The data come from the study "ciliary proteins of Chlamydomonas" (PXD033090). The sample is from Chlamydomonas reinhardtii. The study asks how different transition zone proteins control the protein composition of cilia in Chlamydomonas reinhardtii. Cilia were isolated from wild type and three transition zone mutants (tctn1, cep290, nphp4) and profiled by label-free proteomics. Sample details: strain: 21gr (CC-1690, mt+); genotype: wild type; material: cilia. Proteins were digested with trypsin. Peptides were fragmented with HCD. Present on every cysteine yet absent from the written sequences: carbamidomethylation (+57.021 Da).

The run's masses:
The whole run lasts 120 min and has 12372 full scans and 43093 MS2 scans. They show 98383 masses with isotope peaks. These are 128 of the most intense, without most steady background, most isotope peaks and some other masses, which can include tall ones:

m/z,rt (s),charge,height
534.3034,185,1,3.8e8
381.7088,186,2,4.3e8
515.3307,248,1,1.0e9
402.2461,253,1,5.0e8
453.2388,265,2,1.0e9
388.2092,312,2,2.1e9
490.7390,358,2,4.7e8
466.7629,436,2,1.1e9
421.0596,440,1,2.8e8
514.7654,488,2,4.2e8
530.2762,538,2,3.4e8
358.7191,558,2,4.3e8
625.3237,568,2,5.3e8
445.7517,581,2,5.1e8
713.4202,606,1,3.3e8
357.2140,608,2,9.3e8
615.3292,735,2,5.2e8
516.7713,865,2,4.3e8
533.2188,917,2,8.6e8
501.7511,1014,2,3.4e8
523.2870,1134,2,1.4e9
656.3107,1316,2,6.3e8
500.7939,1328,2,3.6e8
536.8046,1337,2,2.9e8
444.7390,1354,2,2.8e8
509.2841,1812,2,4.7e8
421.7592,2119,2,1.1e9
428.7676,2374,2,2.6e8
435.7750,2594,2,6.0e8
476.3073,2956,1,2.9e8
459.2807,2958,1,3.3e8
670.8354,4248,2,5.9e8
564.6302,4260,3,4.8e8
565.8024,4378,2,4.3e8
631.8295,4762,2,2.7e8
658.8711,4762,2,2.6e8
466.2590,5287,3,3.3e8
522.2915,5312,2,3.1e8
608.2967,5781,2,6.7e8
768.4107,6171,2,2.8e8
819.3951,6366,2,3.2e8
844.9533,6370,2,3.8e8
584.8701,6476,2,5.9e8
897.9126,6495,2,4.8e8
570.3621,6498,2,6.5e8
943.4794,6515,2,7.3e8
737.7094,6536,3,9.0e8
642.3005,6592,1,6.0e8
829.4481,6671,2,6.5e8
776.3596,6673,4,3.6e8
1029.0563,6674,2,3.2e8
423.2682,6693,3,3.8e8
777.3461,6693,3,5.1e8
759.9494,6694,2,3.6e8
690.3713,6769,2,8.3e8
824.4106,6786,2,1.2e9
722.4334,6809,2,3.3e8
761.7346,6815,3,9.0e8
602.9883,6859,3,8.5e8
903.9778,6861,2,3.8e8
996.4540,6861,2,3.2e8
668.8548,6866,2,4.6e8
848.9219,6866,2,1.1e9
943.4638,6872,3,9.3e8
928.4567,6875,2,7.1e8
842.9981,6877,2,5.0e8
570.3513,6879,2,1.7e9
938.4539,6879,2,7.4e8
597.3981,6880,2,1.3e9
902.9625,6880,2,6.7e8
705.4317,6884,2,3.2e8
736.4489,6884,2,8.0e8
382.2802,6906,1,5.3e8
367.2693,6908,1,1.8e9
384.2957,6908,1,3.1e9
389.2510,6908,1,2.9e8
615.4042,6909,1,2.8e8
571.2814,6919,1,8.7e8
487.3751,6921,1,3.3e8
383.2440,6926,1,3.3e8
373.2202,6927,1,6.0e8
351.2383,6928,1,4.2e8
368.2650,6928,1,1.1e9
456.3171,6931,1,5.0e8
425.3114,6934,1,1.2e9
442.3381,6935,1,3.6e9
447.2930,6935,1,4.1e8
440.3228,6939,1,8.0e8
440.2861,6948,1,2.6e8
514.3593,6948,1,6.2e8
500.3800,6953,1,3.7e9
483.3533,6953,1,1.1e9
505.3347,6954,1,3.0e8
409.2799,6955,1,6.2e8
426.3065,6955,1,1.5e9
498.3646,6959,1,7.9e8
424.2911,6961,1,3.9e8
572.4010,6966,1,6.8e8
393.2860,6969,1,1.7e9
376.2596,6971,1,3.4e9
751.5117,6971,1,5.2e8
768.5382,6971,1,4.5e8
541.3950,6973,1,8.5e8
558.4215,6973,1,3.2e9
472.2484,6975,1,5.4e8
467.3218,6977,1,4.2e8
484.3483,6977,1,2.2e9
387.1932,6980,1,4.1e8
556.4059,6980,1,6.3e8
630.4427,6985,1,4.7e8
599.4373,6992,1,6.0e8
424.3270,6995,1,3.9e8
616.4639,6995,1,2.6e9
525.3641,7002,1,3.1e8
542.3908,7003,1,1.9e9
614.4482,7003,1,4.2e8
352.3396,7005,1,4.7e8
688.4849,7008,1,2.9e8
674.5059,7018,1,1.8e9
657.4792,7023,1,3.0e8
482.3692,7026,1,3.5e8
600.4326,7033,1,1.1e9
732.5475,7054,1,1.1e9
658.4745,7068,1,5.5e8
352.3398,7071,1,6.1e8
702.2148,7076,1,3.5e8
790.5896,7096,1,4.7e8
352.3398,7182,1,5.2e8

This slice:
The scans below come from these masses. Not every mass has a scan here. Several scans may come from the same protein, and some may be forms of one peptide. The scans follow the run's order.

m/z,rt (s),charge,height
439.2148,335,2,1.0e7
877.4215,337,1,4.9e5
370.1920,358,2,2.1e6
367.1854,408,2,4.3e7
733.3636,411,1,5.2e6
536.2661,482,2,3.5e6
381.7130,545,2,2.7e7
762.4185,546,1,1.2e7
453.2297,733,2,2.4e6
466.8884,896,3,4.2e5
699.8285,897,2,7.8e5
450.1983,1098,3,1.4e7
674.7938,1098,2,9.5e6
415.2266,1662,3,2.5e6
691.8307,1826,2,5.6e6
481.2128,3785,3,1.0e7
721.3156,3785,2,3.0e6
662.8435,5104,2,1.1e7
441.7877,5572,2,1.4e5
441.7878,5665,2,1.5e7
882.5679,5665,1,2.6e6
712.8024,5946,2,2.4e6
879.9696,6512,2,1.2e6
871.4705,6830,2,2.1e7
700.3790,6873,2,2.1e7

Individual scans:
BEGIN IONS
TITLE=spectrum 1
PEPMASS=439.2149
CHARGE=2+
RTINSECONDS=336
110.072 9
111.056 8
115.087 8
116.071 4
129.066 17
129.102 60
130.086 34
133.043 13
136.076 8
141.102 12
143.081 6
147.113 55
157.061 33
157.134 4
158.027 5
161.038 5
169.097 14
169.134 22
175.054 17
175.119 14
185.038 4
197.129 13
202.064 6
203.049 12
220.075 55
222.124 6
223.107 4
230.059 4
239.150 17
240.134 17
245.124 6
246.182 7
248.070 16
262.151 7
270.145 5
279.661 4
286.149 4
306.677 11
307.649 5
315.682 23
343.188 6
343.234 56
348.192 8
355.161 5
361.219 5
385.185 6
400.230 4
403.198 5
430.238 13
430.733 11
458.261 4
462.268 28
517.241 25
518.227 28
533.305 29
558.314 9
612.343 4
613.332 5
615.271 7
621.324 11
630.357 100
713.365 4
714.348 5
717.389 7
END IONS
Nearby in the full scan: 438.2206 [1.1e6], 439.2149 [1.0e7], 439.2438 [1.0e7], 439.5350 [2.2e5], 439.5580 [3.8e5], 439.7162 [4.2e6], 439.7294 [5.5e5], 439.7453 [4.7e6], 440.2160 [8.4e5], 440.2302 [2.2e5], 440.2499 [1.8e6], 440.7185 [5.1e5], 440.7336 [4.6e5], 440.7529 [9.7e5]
Best hit: CSPATVSR (99%)
Protein: Dynein beta chain, flagellar outer arm (ODA4, Q39565)
Peak annotations: a1 at 133.043 | y1 at 175.119 | a2 at 220.075 | b2-H2O at 230.059 | y2-NH3 at 245.124 | b2 at 248.070 | y2 at 262.151 | internal-PAT at 270.145 | y6-H2O 2+ at 306.677 | y6 2+ at 315.682 | y3 at 361.219 | y4 at 462.268 | y5 at 533.305 | y6-H2O at 612.343 | y6-NH3 at 613.332 | y6 at 630.357 | y7 at 717.389

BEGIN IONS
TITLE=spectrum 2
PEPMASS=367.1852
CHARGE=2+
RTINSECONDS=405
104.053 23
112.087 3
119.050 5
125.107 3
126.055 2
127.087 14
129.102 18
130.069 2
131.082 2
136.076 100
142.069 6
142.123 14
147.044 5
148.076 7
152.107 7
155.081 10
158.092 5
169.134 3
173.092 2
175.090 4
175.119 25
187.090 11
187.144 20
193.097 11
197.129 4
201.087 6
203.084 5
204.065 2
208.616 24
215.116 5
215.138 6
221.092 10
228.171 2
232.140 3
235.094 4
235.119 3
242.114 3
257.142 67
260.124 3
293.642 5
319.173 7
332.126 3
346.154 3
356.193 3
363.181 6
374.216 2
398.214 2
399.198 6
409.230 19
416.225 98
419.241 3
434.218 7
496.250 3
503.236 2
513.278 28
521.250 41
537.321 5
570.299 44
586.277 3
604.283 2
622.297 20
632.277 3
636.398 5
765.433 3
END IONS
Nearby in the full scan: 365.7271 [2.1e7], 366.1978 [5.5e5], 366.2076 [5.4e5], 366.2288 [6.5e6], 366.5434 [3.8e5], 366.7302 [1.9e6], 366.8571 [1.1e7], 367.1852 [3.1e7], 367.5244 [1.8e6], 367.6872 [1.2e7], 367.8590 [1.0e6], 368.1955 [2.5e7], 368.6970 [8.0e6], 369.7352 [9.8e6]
Best hit: YGPPGSR (98%)
Protein: Dynein beta chain, flagellar outer arm (ODA4, Q39565)
Peak annotations: R-NH3 immonium at 112.087 | internal-GP-CO at 127.087 | Y immonium at 136.076 | internal-GP at 155.081 | y1-NH3 at 158.092 | y1 at 175.119 | a2 at 193.097 | b2-H2O at 203.084 | y4 2+ at 208.616 | b2 at 221.092 | internal-PGS at 242.114 | y5 2+ at 257.142 | y3 at 319.173 | y4-H2O at 398.214 | y4-NH3 at 399.198 | y4 at 416.225 | y5-NH3 at 496.250 | y5 at 513.278 | y6 at 570.299

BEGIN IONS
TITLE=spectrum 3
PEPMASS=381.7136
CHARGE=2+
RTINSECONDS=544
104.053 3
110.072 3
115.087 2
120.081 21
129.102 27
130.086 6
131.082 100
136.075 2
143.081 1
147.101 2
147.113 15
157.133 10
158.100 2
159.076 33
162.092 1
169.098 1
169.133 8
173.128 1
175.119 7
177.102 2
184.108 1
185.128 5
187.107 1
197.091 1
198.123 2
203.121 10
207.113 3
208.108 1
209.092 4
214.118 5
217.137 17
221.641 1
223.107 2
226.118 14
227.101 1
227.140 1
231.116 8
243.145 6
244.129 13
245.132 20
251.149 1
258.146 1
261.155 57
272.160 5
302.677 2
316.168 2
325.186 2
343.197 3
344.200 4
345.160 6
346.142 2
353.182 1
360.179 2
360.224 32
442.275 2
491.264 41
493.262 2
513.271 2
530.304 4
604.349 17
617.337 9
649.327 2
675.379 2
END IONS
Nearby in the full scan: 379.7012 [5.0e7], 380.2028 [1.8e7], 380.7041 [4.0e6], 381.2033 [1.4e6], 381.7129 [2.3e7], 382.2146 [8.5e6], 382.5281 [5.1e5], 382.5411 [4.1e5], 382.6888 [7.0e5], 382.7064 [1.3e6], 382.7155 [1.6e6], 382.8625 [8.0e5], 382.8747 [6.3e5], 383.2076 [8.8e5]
Best hit: SAIMVNK (99%)
Protein: Dynein beta chain, flagellar outer arm (ODA4, Q39565)
Peak annotations: M immonium at 104.053 | y1-H2O at 129.102 | y1-NH3 at 130.086 | a2 at 131.082 | y1 at 147.113 | internal-AI-CO at 157.133 | b2 at 159.076 | internal-AI at 185.128 | internal-MV-CO at 203.121 | internal-VN at 214.118 | internal-IM-CO at 217.137 | internal-MV at 231.116 | y2-H2O at 243.145 | y2-NH3 at 244.129 | internal-IM at 245.132 | y2 at 261.155 | b3 at 272.160 | y5 2+ at 302.677 | internal-AIM at 316.168 | y3-NH3 at 343.197 | internal-IMV at 344.200 | internal-MVN at 345.160 | y3 at 360.224 | y4 at 491.264 | y5 at 604.349 | y6 at 675.379

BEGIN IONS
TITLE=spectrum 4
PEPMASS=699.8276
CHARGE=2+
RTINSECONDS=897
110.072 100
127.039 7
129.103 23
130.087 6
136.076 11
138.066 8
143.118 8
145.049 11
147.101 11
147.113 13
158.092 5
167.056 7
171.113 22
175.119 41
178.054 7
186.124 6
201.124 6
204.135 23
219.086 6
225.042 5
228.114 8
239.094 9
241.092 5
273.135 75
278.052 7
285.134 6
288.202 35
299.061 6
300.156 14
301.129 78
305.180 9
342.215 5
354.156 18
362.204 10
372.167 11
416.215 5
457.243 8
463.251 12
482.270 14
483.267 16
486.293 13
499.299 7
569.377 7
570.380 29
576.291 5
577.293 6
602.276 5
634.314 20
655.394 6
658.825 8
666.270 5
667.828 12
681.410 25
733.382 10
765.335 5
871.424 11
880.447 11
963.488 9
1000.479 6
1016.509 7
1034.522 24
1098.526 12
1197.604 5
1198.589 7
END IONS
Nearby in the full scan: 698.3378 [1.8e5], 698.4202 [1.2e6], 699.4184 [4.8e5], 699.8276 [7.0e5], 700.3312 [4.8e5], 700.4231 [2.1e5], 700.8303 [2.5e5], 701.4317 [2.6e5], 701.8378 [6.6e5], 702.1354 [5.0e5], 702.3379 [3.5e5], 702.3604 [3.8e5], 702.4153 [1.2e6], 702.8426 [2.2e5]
Best hit: HYAM(ox)FVGNTGTGK (99%)
Protein: Dynein beta chain, flagellar outer arm (ODA4, Q39565)
Peak annotations: H immonium at 110.072 | y1-H2O at 129.103 | y1-NH3 at 130.087 | Y immonium at 136.076 | y1 at 147.113 | y2-H2O at 186.124 | y2 at 204.135 | a2 at 273.135 | b2 at 301.129 | y3 at 305.180 | b3-H2O at 354.156 | y4 at 362.204 | b3 at 372.167 | y5 at 463.251 | y6 at 577.293 | y7 at 634.314 | b5 at 666.270 | precursor-CH4SO 2+ at 667.828 | y8 at 733.382 | b6 at 765.335 | y9 at 880.447 | y10-CH4SO at 963.488 | y11-CH4SO at 1034.522 | y11 at 1098.526

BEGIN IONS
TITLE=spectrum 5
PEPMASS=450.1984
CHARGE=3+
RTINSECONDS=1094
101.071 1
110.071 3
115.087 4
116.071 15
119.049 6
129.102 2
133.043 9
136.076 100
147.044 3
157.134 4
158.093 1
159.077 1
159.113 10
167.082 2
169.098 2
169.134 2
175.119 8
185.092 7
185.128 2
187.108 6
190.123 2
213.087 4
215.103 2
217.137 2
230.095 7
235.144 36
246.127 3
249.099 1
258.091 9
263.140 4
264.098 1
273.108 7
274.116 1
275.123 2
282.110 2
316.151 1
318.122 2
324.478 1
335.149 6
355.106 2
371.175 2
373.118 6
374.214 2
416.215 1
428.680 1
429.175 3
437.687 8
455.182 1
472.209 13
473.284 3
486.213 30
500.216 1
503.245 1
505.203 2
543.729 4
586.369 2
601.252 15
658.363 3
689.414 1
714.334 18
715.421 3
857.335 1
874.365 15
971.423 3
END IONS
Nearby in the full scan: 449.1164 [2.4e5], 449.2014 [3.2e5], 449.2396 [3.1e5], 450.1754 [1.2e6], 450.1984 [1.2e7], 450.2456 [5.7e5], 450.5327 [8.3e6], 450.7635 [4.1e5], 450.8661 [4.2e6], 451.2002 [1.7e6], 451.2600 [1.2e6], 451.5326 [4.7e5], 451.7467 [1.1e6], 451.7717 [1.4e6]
Best hit: YVDPCLEHCR (99%)
Protein: Dynein beta chain, flagellar outer arm (ODA4, Q39565)
Peak annotations: H immonium at 110.071 | C(cam) immonium at 133.043 | Y immonium at 136.076 | y1-NH3 at 158.093 | y1 at 175.119 | internal-DP-CO at 185.092 | internal-VD-CO at 187.108 | internal-DP at 213.087 | internal-VD at 215.103 | internal-PC-CO at 230.095 | a2 at 235.144 | internal-PC at 258.091 | b2 at 263.140 | y2-NH3 at 318.122 | y7 3+ at 324.478 | y2 at 335.149 | internal-PCL at 371.175 | internal-DPC at 373.118 | y6-H2O 2+ at 428.680 | y6-NH3 2+ at 429.175 | y6 2+ at 437.687 | y3-NH3 at 455.182 | y3 at 472.209 | y7 2+ at 486.213 | internal-PCLE at 500.216 | y8 2+ at 543.729 | y4 at 601.252 | y5 at 714.334 | y6-NH3 at 857.335 | y6 at 874.365 | y7 at 971.423

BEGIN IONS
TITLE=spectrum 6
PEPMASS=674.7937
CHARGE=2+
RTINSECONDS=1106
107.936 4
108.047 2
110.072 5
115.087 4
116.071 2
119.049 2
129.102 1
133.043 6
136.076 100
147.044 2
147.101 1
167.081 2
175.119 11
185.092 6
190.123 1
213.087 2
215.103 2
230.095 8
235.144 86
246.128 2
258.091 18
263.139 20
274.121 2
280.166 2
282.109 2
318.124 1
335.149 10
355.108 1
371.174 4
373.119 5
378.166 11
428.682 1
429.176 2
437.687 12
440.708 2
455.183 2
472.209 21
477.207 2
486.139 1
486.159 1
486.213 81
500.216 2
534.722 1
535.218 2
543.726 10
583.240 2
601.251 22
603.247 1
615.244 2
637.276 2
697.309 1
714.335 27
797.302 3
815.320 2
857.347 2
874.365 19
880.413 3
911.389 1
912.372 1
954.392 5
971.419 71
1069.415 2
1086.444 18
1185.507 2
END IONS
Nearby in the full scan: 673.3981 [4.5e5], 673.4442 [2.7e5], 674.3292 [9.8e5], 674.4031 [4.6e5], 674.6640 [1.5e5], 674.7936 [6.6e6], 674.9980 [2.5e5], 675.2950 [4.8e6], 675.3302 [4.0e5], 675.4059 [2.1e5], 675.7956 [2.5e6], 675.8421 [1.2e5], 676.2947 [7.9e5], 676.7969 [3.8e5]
Same neutral mass as scan 5, in a different charge state and at about the same time. Shared peaks include scan 5's y3, y4, y5, y6, y6 2+, y7, y7 2+ and y8 2+.
Best hit: YVDPCLEHCR (99%)
Protein: Dynein beta chain, flagellar outer arm (ODA4, Q39565)
Peak annotations: H immonium at 110.072 | C(cam) immonium at 133.043 | Y immonium at 136.076 | y1 at 175.119 | internal-DP-CO at 185.092 | internal-DP at 213.087 | internal-VD at 215.103 | internal-PC-CO at 230.095 | a2 at 235.144 | internal-CL-CO at 246.128 | internal-PC at 258.091 | b2 at 263.139 | internal-CL at 274.121 | y2-NH3 at 318.124 | y2 at 335.149 | internal-PCL at 371.174 | internal-DPC at 373.119 | b3 at 378.166 | y6-H2O 2+ at 428.682 | y6-NH3 2+ at 429.176 | y6 2+ at 437.687 | y3-NH3 at 455.183 | y3 at 472.209 | y7-H2O 2+ at 477.207 | y7 2+ at 486.213 | internal-PCLE at 500.216 | y8-H2O 2+ at 534.722 | y8-NH3 2+ at 535.218 | y8 2+ at 543.726 | y4-H2O at 583.240 | y4 at 601.251 | internal-PCLEH at 637.276 | y5-NH3 at 697.309 | y5 at 714.335 | internal-PCLEHC at 797.302 | y6-NH3 at 857.347 | y6 at 874.365 | y7-NH3 at 954.392 | y7 at 971.419 | y8-NH3 at 1069.415 | y8 at 1086.444 | y9 at 1185.507

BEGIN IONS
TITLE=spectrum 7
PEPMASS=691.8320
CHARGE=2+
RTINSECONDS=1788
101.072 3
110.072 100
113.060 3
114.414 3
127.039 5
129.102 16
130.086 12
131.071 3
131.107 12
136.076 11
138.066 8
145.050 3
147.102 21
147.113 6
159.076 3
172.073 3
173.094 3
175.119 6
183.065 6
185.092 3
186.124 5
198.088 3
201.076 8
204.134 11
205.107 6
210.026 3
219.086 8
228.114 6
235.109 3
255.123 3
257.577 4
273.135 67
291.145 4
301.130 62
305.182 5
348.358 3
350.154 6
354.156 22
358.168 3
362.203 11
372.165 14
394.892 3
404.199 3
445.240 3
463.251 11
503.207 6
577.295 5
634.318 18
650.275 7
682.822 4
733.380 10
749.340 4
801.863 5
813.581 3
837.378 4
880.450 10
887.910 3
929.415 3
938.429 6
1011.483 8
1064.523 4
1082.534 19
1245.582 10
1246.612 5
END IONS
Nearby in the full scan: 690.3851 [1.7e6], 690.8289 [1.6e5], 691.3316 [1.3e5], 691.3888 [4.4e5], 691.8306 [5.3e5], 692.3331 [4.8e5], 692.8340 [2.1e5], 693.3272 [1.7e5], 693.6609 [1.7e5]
Compared with scan 4, the neutral mass is about 15.99 Da lighter. Shared peaks include that scan's y2, y3, y4, y5, y6, y7, y8 and y9. Moved by the same mass: that scan's b5 to 650.275, b6 to 749.340, y11 to 1082.534.
Best hit: HYAMFVGNTGTGK (99%)
Protein: Dynein beta chain, flagellar outer arm (ODA4, Q39565)
Peak annotations: H immonium at 110.072 | y1-H2O at 129.102 | y1-NH3 at 130.086 | Y immonium at 136.076 | y1 at 147.113 | internal-TG at 159.076 | internal-GN at 172.073 | y2-H2O at 186.124 | y2 at 204.134 | internal-YA at 235.109 | a2 at 273.135 | b2 at 301.130 | y3 at 305.182 | internal-AMF at 350.154 | b3-H2O at 354.156 | y4 at 362.203 | b3 at 372.165 | y5-H2O at 445.240 | y5 at 463.251 | b4 at 503.207 | y6 at 577.295 | y7 at 634.318 | b5 at 650.275 | precursor-H2O 2+ at 682.822 | y8 at 733.380 | b6 at 749.340 | y9 at 880.450 | y10 at 1011.483 | y11-H2O at 1064.523 | y11 at 1082.534 | y12 at 1245.582

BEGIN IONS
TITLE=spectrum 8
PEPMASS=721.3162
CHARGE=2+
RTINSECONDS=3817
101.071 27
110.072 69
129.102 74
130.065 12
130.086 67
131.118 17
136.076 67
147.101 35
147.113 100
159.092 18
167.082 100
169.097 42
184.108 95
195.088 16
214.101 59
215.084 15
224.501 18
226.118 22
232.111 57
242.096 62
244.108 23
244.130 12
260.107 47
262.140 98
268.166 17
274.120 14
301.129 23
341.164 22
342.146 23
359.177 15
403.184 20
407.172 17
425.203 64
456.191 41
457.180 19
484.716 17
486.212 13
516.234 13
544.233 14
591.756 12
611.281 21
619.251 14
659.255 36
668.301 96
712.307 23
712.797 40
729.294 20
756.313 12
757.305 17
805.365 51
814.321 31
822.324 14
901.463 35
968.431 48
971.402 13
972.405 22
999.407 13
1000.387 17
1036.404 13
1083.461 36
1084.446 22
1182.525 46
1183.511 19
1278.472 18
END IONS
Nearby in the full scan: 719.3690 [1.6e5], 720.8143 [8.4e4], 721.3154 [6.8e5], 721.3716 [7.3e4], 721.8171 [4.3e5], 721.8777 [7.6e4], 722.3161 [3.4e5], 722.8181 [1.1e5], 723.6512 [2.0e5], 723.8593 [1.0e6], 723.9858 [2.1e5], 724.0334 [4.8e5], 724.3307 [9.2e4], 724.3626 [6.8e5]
Best hit: QMVDYHGWYDK (99%)
Protein: Dynein beta chain, flagellar outer arm (ODA4, Q39565)
Peak annotations: a1 at 101.071 | H immonium at 110.072 | y1-H2O at 129.102 | y1-NH3 at 130.086 | Y immonium at 136.076 | y1 at 147.113 | W immonium at 159.092 | internal-HG at 195.088 | a2 at 232.111 | b2-H2O at 242.096 | internal-GW at 244.108 | y2-H2O at 244.130 | b2 at 260.107 | y2 at 262.140 | internal-YH at 301.129 | b3-H2O at 341.164 | b3-NH3 at 342.146 | b3 at 359.177 | y6 2+ at 403.184 | b7-H2O 2+ at 407.172 | y3 at 425.203 | b4-H2O at 456.191 | b4-NH3 at 457.180 | y7 2+ at 484.716 | internal-YHGW at 544.233 | y9 2+ at 591.756 | y4 at 611.281 | b5-H2O at 619.251 | y5 at 668.301 | precursor-H2O 2+ at 712.307 | precursor-NH3 2+ at 712.797 | b6-H2O at 756.313 | b6-NH3 at 757.305 | y6 at 805.365 | b7-NH3 at 814.321 | y7 at 968.431 | b8-H2O at 999.407 | b8-NH3 at 1000.387 | y8 at 1083.461 | y9 at 1182.525 | b10-NH3 at 1278.472

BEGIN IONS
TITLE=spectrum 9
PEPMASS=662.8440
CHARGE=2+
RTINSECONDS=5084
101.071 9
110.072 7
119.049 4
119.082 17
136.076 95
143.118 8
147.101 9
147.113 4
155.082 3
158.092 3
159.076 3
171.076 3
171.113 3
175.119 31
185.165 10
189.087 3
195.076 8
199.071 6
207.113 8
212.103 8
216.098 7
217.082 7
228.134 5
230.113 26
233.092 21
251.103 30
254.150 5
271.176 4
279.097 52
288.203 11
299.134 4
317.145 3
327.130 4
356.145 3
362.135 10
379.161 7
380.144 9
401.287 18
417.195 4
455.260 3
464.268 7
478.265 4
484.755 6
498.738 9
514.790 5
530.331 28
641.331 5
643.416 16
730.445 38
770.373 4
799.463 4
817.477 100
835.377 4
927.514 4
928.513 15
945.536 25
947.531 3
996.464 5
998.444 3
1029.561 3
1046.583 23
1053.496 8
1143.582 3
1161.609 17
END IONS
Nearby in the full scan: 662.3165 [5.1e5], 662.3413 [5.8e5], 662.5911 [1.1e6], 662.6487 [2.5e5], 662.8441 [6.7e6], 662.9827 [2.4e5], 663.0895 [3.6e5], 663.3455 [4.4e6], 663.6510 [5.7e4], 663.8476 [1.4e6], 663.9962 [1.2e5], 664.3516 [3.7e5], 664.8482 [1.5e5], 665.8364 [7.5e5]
Best hit: YDTQSSIELLR (99%)
Protein: Dynein beta chain, flagellar outer arm (ODA4, Q39565)
Peak annotations: Q immonium at 101.071 | Y immonium at 136.076 | y1-NH3 at 158.092 | y1 at 175.119 | internal-DT-CO at 189.087 | internal-DT-H2O at 199.071 | internal-TQ-H2O at 212.103 | internal-QS at 216.098 | internal-DT at 217.082 | internal-TQ at 230.113 | a2 at 251.103 | y2-NH3 at 271.176 | b2 at 279.097 | y2 at 288.203 | internal-TQS-H2O at 299.134 | internal-TQS at 317.145 | b3-H2O at 362.135 | b3 at 380.144 | y3 at 401.287 | internal-SSIE at 417.195 | y8-H2O 2+ at 464.268 | y9-H2O 2+ at 514.790 | y4 at 530.331 | y5 at 643.416 | y6 at 730.445 | y7-H2O at 799.463 | y7 at 817.477 | y8-NH3 at 928.513 | y8 at 945.536 | y9-NH3 at 1029.561 | y9 at 1046.583 | y10 at 1161.609

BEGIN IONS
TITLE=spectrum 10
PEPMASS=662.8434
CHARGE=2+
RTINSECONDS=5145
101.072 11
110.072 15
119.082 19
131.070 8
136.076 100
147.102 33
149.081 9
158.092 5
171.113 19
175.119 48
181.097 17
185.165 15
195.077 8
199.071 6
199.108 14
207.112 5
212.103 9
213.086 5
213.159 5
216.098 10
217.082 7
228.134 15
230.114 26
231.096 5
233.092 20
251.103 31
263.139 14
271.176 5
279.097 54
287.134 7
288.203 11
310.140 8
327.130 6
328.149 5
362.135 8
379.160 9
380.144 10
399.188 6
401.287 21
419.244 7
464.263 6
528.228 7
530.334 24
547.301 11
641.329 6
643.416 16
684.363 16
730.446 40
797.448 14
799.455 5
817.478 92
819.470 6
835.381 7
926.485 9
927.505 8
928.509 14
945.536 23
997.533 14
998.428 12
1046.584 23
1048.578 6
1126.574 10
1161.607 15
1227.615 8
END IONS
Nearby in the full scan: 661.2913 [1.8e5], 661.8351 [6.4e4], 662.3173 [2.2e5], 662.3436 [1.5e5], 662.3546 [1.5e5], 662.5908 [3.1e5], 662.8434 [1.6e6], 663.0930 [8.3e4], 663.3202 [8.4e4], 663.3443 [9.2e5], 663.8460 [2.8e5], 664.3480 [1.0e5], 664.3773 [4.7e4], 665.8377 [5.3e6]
Same precursor as scan 9. The peaks in common include scan 9's y3, y4, y5, y6, y7, y8, y9 and y10.
Best hit: YDTQSSIELLR (99%)
Protein: Dynein beta chain, flagellar outer arm (ODA4, Q39565)
Peak annotations: Q immonium at 101.072 | Y immonium at 136.076 | y1-NH3 at 158.092 | y1 at 175.119 | internal-DT-H2O at 199.071 | internal-TQ-H2O at 212.103 | internal-QS at 216.098 | internal-DT at 217.082 | internal-TQ at 230.114 | a2 at 251.103 | y2-NH3 at 271.176 | b2 at 279.097 | y2 at 288.203 | b3-H2O at 362.135 | b3 at 380.144 | y3 at 401.287 | y8-H2O 2+ at 464.263 | y4 at 530.334 | y5 at 643.416 | y6 at 730.446 | y7 at 817.478 | y8-NH3 at 928.509 | y8 at 945.536 | y9 at 1046.584 | y10 at 1161.607

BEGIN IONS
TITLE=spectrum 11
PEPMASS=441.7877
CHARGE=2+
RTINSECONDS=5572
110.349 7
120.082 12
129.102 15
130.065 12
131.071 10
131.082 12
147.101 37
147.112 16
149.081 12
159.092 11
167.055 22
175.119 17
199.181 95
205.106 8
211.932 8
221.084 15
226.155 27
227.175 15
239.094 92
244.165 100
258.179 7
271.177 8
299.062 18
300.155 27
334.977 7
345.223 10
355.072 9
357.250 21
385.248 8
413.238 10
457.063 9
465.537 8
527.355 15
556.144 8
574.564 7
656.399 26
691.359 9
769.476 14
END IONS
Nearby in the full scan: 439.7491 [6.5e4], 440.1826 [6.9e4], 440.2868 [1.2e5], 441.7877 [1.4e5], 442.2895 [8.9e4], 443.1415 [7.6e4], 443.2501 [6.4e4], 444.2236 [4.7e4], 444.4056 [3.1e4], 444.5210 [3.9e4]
Best hit: ILEGILPK (99%)
Protein: Dynein beta chain, flagellar outer arm (ODA4, Q39565)
Peak annotations: y1-H2O at 129.102 | y1 at 147.112 | a2 at 199.181 | y2-H2O at 226.155 | b2 at 227.175 | y2 at 244.165 | internal-LEG at 300.155 | y3 at 357.250 | y7 2+ at 385.248 | b4 at 413.238 | y5 at 527.355 | y6 at 656.399 | y7 at 769.476

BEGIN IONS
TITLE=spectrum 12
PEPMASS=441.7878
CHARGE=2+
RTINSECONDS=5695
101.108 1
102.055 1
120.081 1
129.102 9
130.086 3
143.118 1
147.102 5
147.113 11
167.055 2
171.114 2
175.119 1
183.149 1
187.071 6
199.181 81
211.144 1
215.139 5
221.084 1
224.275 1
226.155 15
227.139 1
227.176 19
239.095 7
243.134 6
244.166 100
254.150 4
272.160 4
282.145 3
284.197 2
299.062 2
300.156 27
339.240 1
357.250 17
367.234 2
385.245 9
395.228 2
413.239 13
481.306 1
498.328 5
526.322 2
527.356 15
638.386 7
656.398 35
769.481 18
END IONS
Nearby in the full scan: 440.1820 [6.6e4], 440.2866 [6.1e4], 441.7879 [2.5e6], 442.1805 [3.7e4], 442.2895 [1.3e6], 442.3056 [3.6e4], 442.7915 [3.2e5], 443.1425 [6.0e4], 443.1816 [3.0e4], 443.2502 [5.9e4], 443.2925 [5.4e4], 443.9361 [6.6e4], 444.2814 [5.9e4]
Same precursor as scan 11, but 2 min later. Shared peaks include scan 11's b4, y1, y2, y3, y5, y6, y7 and y7 2+.
Best hit: ILEGILPK (99%)
Protein: Dynein beta chain, flagellar outer arm (ODA4, Q39565)
Peak annotations: K immonium at 101.108 | E immonium at 102.055 | y1-H2O at 129.102 | y1-NH3 at 130.086 | internal-GI-CO at 143.118 | y1 at 147.113 | internal-GI at 171.114 | internal-LP-CO at 183.149 | internal-EG at 187.071 | a2 at 199.181 | internal-LP at 211.144 | internal-LE-CO at 215.139 | y2-H2O at 226.155 | y2-NH3 at 227.139 | b2 at 227.176 | internal-LE at 243.134 | y2 at 244.166 | internal-LEG-H2O at 282.145 | internal-GIL at 284.197 | internal-LEG at 300.156 | y3-H2O at 339.240 | y3 at 357.250 | y7 2+ at 385.245 | b4-H2O at 395.228 | b4 at 413.239 | a5 at 498.328 | b5 at 526.322 | y5 at 527.356 | y6-H2O at 638.386 | y6 at 656.398 | y7 at 769.481

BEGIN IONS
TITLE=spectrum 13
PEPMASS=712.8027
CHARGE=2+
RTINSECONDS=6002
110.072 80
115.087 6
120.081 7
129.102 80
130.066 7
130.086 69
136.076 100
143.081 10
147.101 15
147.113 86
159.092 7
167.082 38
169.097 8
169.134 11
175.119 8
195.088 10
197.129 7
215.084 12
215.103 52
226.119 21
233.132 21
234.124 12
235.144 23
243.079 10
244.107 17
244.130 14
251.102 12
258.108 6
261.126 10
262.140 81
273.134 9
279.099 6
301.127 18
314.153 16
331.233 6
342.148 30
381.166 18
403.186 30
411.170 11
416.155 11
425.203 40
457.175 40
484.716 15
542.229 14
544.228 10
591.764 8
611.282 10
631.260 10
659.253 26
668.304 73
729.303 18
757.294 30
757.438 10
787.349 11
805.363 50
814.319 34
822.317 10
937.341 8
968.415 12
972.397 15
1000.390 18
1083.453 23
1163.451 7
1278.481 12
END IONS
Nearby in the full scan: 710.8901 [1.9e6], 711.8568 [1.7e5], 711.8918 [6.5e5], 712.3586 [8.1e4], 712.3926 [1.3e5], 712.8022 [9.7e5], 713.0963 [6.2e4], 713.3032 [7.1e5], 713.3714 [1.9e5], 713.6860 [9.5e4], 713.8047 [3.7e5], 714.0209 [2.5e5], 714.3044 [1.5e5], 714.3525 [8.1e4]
Against scan 8, the neutral mass is about 17.03 Da lighter. Shared peaks include scan 8's y3, y4, y5, y6, y6 2+, y7 2+, y8 and y9 2+. Shifted by that mass: scan 8's b2 to 243.079, b3 to 342.148.
Best hit: (pyro)-QMVDYHGWYDK (99%)
Protein: Dynein beta chain, flagellar outer arm (ODA4, Q39565)
Peak annotations: H immonium at 110.072 | y1-H2O at 129.102 | y1-NH3 at 130.086 | Y immonium at 136.076 | y1 at 147.113 | W immonium at 159.092 | internal-HG at 195.088 | a2 at 215.084 | internal-VD at 215.103 | b2 at 243.079 | internal-GW at 244.107 | y2-H2O at 244.130 | internal-DY-CO at 251.102 | y2 at 262.140 | internal-YH-CO at 273.134 | internal-DY at 279.099 | internal-YH at 301.127 | a3 at 314.153 | b3 at 342.148 | internal-HGW at 381.166 | y6 2+ at 403.186 | internal-DYH at 416.155 | y3 at 425.203 | b4 at 457.175 | y7 2+ at 484.716 | y8 2+ at 542.229 | internal-YHGW at 544.228 | y9 2+ at 591.764 | y4 at 611.282 | y5 at 668.304 | a6 at 729.303 | b6 at 757.294 | y6-H2O at 787.349 | y6 at 805.363 | b7 at 814.319 | a8 at 972.397 | b8 at 1000.390 | y8 at 1083.453 | b9 at 1163.451 | b10 at 1278.481

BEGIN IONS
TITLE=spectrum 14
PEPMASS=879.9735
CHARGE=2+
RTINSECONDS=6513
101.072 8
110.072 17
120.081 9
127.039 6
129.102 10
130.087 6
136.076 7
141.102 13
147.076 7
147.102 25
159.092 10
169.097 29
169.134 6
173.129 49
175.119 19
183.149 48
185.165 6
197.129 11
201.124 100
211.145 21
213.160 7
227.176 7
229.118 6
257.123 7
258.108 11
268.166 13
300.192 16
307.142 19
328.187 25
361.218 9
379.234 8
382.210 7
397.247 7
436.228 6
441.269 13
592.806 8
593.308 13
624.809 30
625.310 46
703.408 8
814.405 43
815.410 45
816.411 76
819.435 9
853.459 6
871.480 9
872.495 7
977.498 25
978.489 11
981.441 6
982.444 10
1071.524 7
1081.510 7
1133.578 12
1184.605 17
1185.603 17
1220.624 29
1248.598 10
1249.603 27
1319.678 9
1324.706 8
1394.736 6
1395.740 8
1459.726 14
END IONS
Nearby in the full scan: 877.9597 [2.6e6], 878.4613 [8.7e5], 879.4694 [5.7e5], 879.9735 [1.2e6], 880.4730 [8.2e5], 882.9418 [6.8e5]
Best hit: TVVPLPAVNQAM(ox)TICK with an M+1 precursor (35%) / TVVPLPAVN(deam)QAM(ox)TICK (20%)
A deamidated peptide is hard to tell from a heavier isotope of the unmodified one.
Protein: Dynein beta chain, flagellar outer arm (ODA4, Q39565), if the peptide is right
Peak annotations, taking the likeliest candidate: Q immonium at 101.072 | y1-H2O at 129.102 | y1-NH3 at 130.087 | a2 at 173.129 | b2 at 201.124 | internal-PAV at 268.166 | b3 at 300.192 | y2 at 307.142 | b4-H2O at 379.234 | internal-PAVN at 382.210 | b4 at 397.247 | y11-CH4SO 2+ at 592.806 | y11-CH4SO 2+ isotope at 593.308 | y11 2+ at 624.809 | y11 2+ isotope at 625.310 | y8 at 981.441 | y8 isotope at 982.444 | y11-CH4SO at 1184.605 | y11-CH4SO isotope at 1185.603 | b12-NH3 at 1220.624 | y11 at 1248.598 | y11 isotope at 1249.603

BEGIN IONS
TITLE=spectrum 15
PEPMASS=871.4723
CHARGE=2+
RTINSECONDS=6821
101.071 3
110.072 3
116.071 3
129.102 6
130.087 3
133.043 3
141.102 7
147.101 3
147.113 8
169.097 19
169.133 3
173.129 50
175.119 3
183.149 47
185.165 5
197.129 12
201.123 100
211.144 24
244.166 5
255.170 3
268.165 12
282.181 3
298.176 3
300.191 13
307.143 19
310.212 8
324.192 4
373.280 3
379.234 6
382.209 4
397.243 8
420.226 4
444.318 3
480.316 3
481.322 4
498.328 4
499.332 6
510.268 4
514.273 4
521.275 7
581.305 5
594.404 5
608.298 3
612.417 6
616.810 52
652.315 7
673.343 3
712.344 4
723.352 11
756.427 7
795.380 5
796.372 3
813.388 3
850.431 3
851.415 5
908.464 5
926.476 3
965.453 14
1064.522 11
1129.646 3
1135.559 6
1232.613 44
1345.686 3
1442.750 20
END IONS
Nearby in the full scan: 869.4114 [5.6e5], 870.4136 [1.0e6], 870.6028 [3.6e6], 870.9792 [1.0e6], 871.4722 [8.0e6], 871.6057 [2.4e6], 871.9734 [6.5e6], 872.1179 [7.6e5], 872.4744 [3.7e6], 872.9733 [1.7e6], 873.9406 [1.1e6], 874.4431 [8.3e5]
Best hit: TVVPLPAVNQAMTICK (99%)
Protein: Dynein beta chain, flagellar outer arm (ODA4, Q39565)
Peak annotations: Q immonium at 101.071 | y1-H2O at 129.102 | y1-NH3 at 130.087 | C(cam) immonium at 133.043 | internal-PA-CO at 141.102 | y1 at 147.113 | internal-PA at 169.097 | internal-VP-CO at 169.133 | a2 at 173.129 | internal-PL-CO at 183.149 | internal-VP at 197.129 | b2 at 201.123 | internal-PL at 211.144 | internal-PAV at 268.165 | b3-H2O at 282.181 | b3 at 300.191 | y2 at 307.143 | internal-VPL at 310.212 | b4-H2O at 379.234 | internal-PAVN at 382.209 | b4 at 397.243 | y3 at 420.226 | internal-PAVNQ at 510.268 | y4 at 521.275 | internal-PAVNQA at 581.305 | y11-NH3 2+ at 608.298 | y11 2+ at 616.810 | y5 at 652.315 | y6 at 723.352 | y7 at 851.415 | y8 at 965.453 | y9 at 1064.522 | y10 at 1135.559 | y11 at 1232.613 | y12 at 1345.686 | y13 at 1442.750

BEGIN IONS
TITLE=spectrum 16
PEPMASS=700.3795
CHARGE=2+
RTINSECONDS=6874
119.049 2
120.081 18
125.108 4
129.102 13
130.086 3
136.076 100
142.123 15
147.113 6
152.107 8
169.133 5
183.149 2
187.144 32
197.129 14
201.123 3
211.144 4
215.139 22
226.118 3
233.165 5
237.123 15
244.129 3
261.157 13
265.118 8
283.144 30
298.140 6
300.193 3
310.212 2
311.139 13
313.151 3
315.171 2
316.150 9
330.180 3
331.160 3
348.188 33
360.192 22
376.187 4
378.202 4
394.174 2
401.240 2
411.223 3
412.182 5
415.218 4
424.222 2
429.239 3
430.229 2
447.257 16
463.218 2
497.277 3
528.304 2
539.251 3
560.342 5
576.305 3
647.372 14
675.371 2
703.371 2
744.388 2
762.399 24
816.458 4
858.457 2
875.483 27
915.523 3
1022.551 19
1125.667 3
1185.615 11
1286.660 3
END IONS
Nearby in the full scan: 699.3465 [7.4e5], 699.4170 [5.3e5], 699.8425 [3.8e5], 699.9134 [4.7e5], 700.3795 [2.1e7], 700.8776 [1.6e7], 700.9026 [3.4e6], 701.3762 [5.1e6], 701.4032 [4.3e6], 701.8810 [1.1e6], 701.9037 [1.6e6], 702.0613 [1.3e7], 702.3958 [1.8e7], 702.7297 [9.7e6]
Best hit: LTYFLDSLVSNK (99%)
Protein: Dynein beta chain, flagellar outer arm (ODA4, Q39565)
Peak annotations: F immonium at 120.081 | y1-H2O at 129.102 | y1-NH3 at 130.086 | Y immonium at 136.076 | y1 at 147.113 | a2 at 187.144 | b2-H2O at 197.129 | internal-SL at 201.123 | b2 at 215.139 | internal-TY-CO at 237.123 | y2-NH3 at 244.129 | y2 at 261.157 | internal-TY at 265.118 | internal-YF-CO at 283.144 | internal-LDS-H2O at 298.140 | internal-SLV at 300.193 | internal-YF at 311.139 | internal-LDS at 316.150 | y3-H2O at 330.180 | y3-NH3 at 331.160 | y3 at 348.188 | b3-H2O at 360.192 | internal-FLD at 376.187 | b3 at 378.202 | internal-DSLV at 415.218 | internal-YFL at 424.222 | y4-NH3 at 430.229 | y4 at 447.257 | internal-FLDS at 463.218 | internal-YFLD at 539.251 | y5 at 560.342 | y6 at 647.372 | y7-H2O at 744.388 | y7 at 762.399 | y8-NH3 at 858.457 | y8 at 875.483 | y9 at 1022.551 | y10 at 1185.615 | y11 at 1286.660

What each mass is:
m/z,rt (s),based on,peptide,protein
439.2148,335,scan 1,CSPATVSR,ODA4
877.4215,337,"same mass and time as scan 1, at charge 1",CSPATVSR,ODA4
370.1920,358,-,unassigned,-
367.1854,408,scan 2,YGPPGSR,ODA4
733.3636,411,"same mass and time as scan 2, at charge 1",YGPPGSR,ODA4
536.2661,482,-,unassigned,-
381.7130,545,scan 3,SAIMVNK,ODA4
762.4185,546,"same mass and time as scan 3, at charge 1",SAIMVNK,ODA4
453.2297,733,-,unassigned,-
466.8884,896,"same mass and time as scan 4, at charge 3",HYAM(ox)FVGNTGTGK,ODA4
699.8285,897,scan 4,HYAM(ox)FVGNTGTGK,ODA4
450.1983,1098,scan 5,YVDPCLEHCR,ODA4
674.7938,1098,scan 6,YVDPCLEHCR,ODA4
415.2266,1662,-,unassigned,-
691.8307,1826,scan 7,HYAMFVGNTGTGK,ODA4
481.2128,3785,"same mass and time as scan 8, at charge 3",QMVDYHGWYDK,ODA4
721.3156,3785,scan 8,QMVDYHGWYDK,ODA4
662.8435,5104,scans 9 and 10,YDTQSSIELLR,ODA4
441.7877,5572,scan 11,ILEGILPK,ODA4
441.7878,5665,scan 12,ILEGILPK,ODA4
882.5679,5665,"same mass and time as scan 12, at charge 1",ILEGILPK,ODA4
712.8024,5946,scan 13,(pyro)-QMVDYHGWYDK,ODA4
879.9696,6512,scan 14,TVVPLPAVNQAM(ox)TICK with an M+1 precursor (only a guess),"ODA4, if the peptide is right"
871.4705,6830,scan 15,TVVPLPAVNQAMTICK,ODA4
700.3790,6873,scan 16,LTYFLDSLVSNK,ODA4

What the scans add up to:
- Scans 1, 2, 3, 4, 5, 6, 7, 8, 9, 10, 11, 12, 13, 15 and 16: 10 peptides of Dynein beta chain, flagellar outer arm (ODA4, Q39565). These scans cover residues 2325-2332, 2372-2381, 2386-2409, 2512-2543, 2584-2590 and 2607-2628 of its 4568 residues. Scan 14 may belong here too.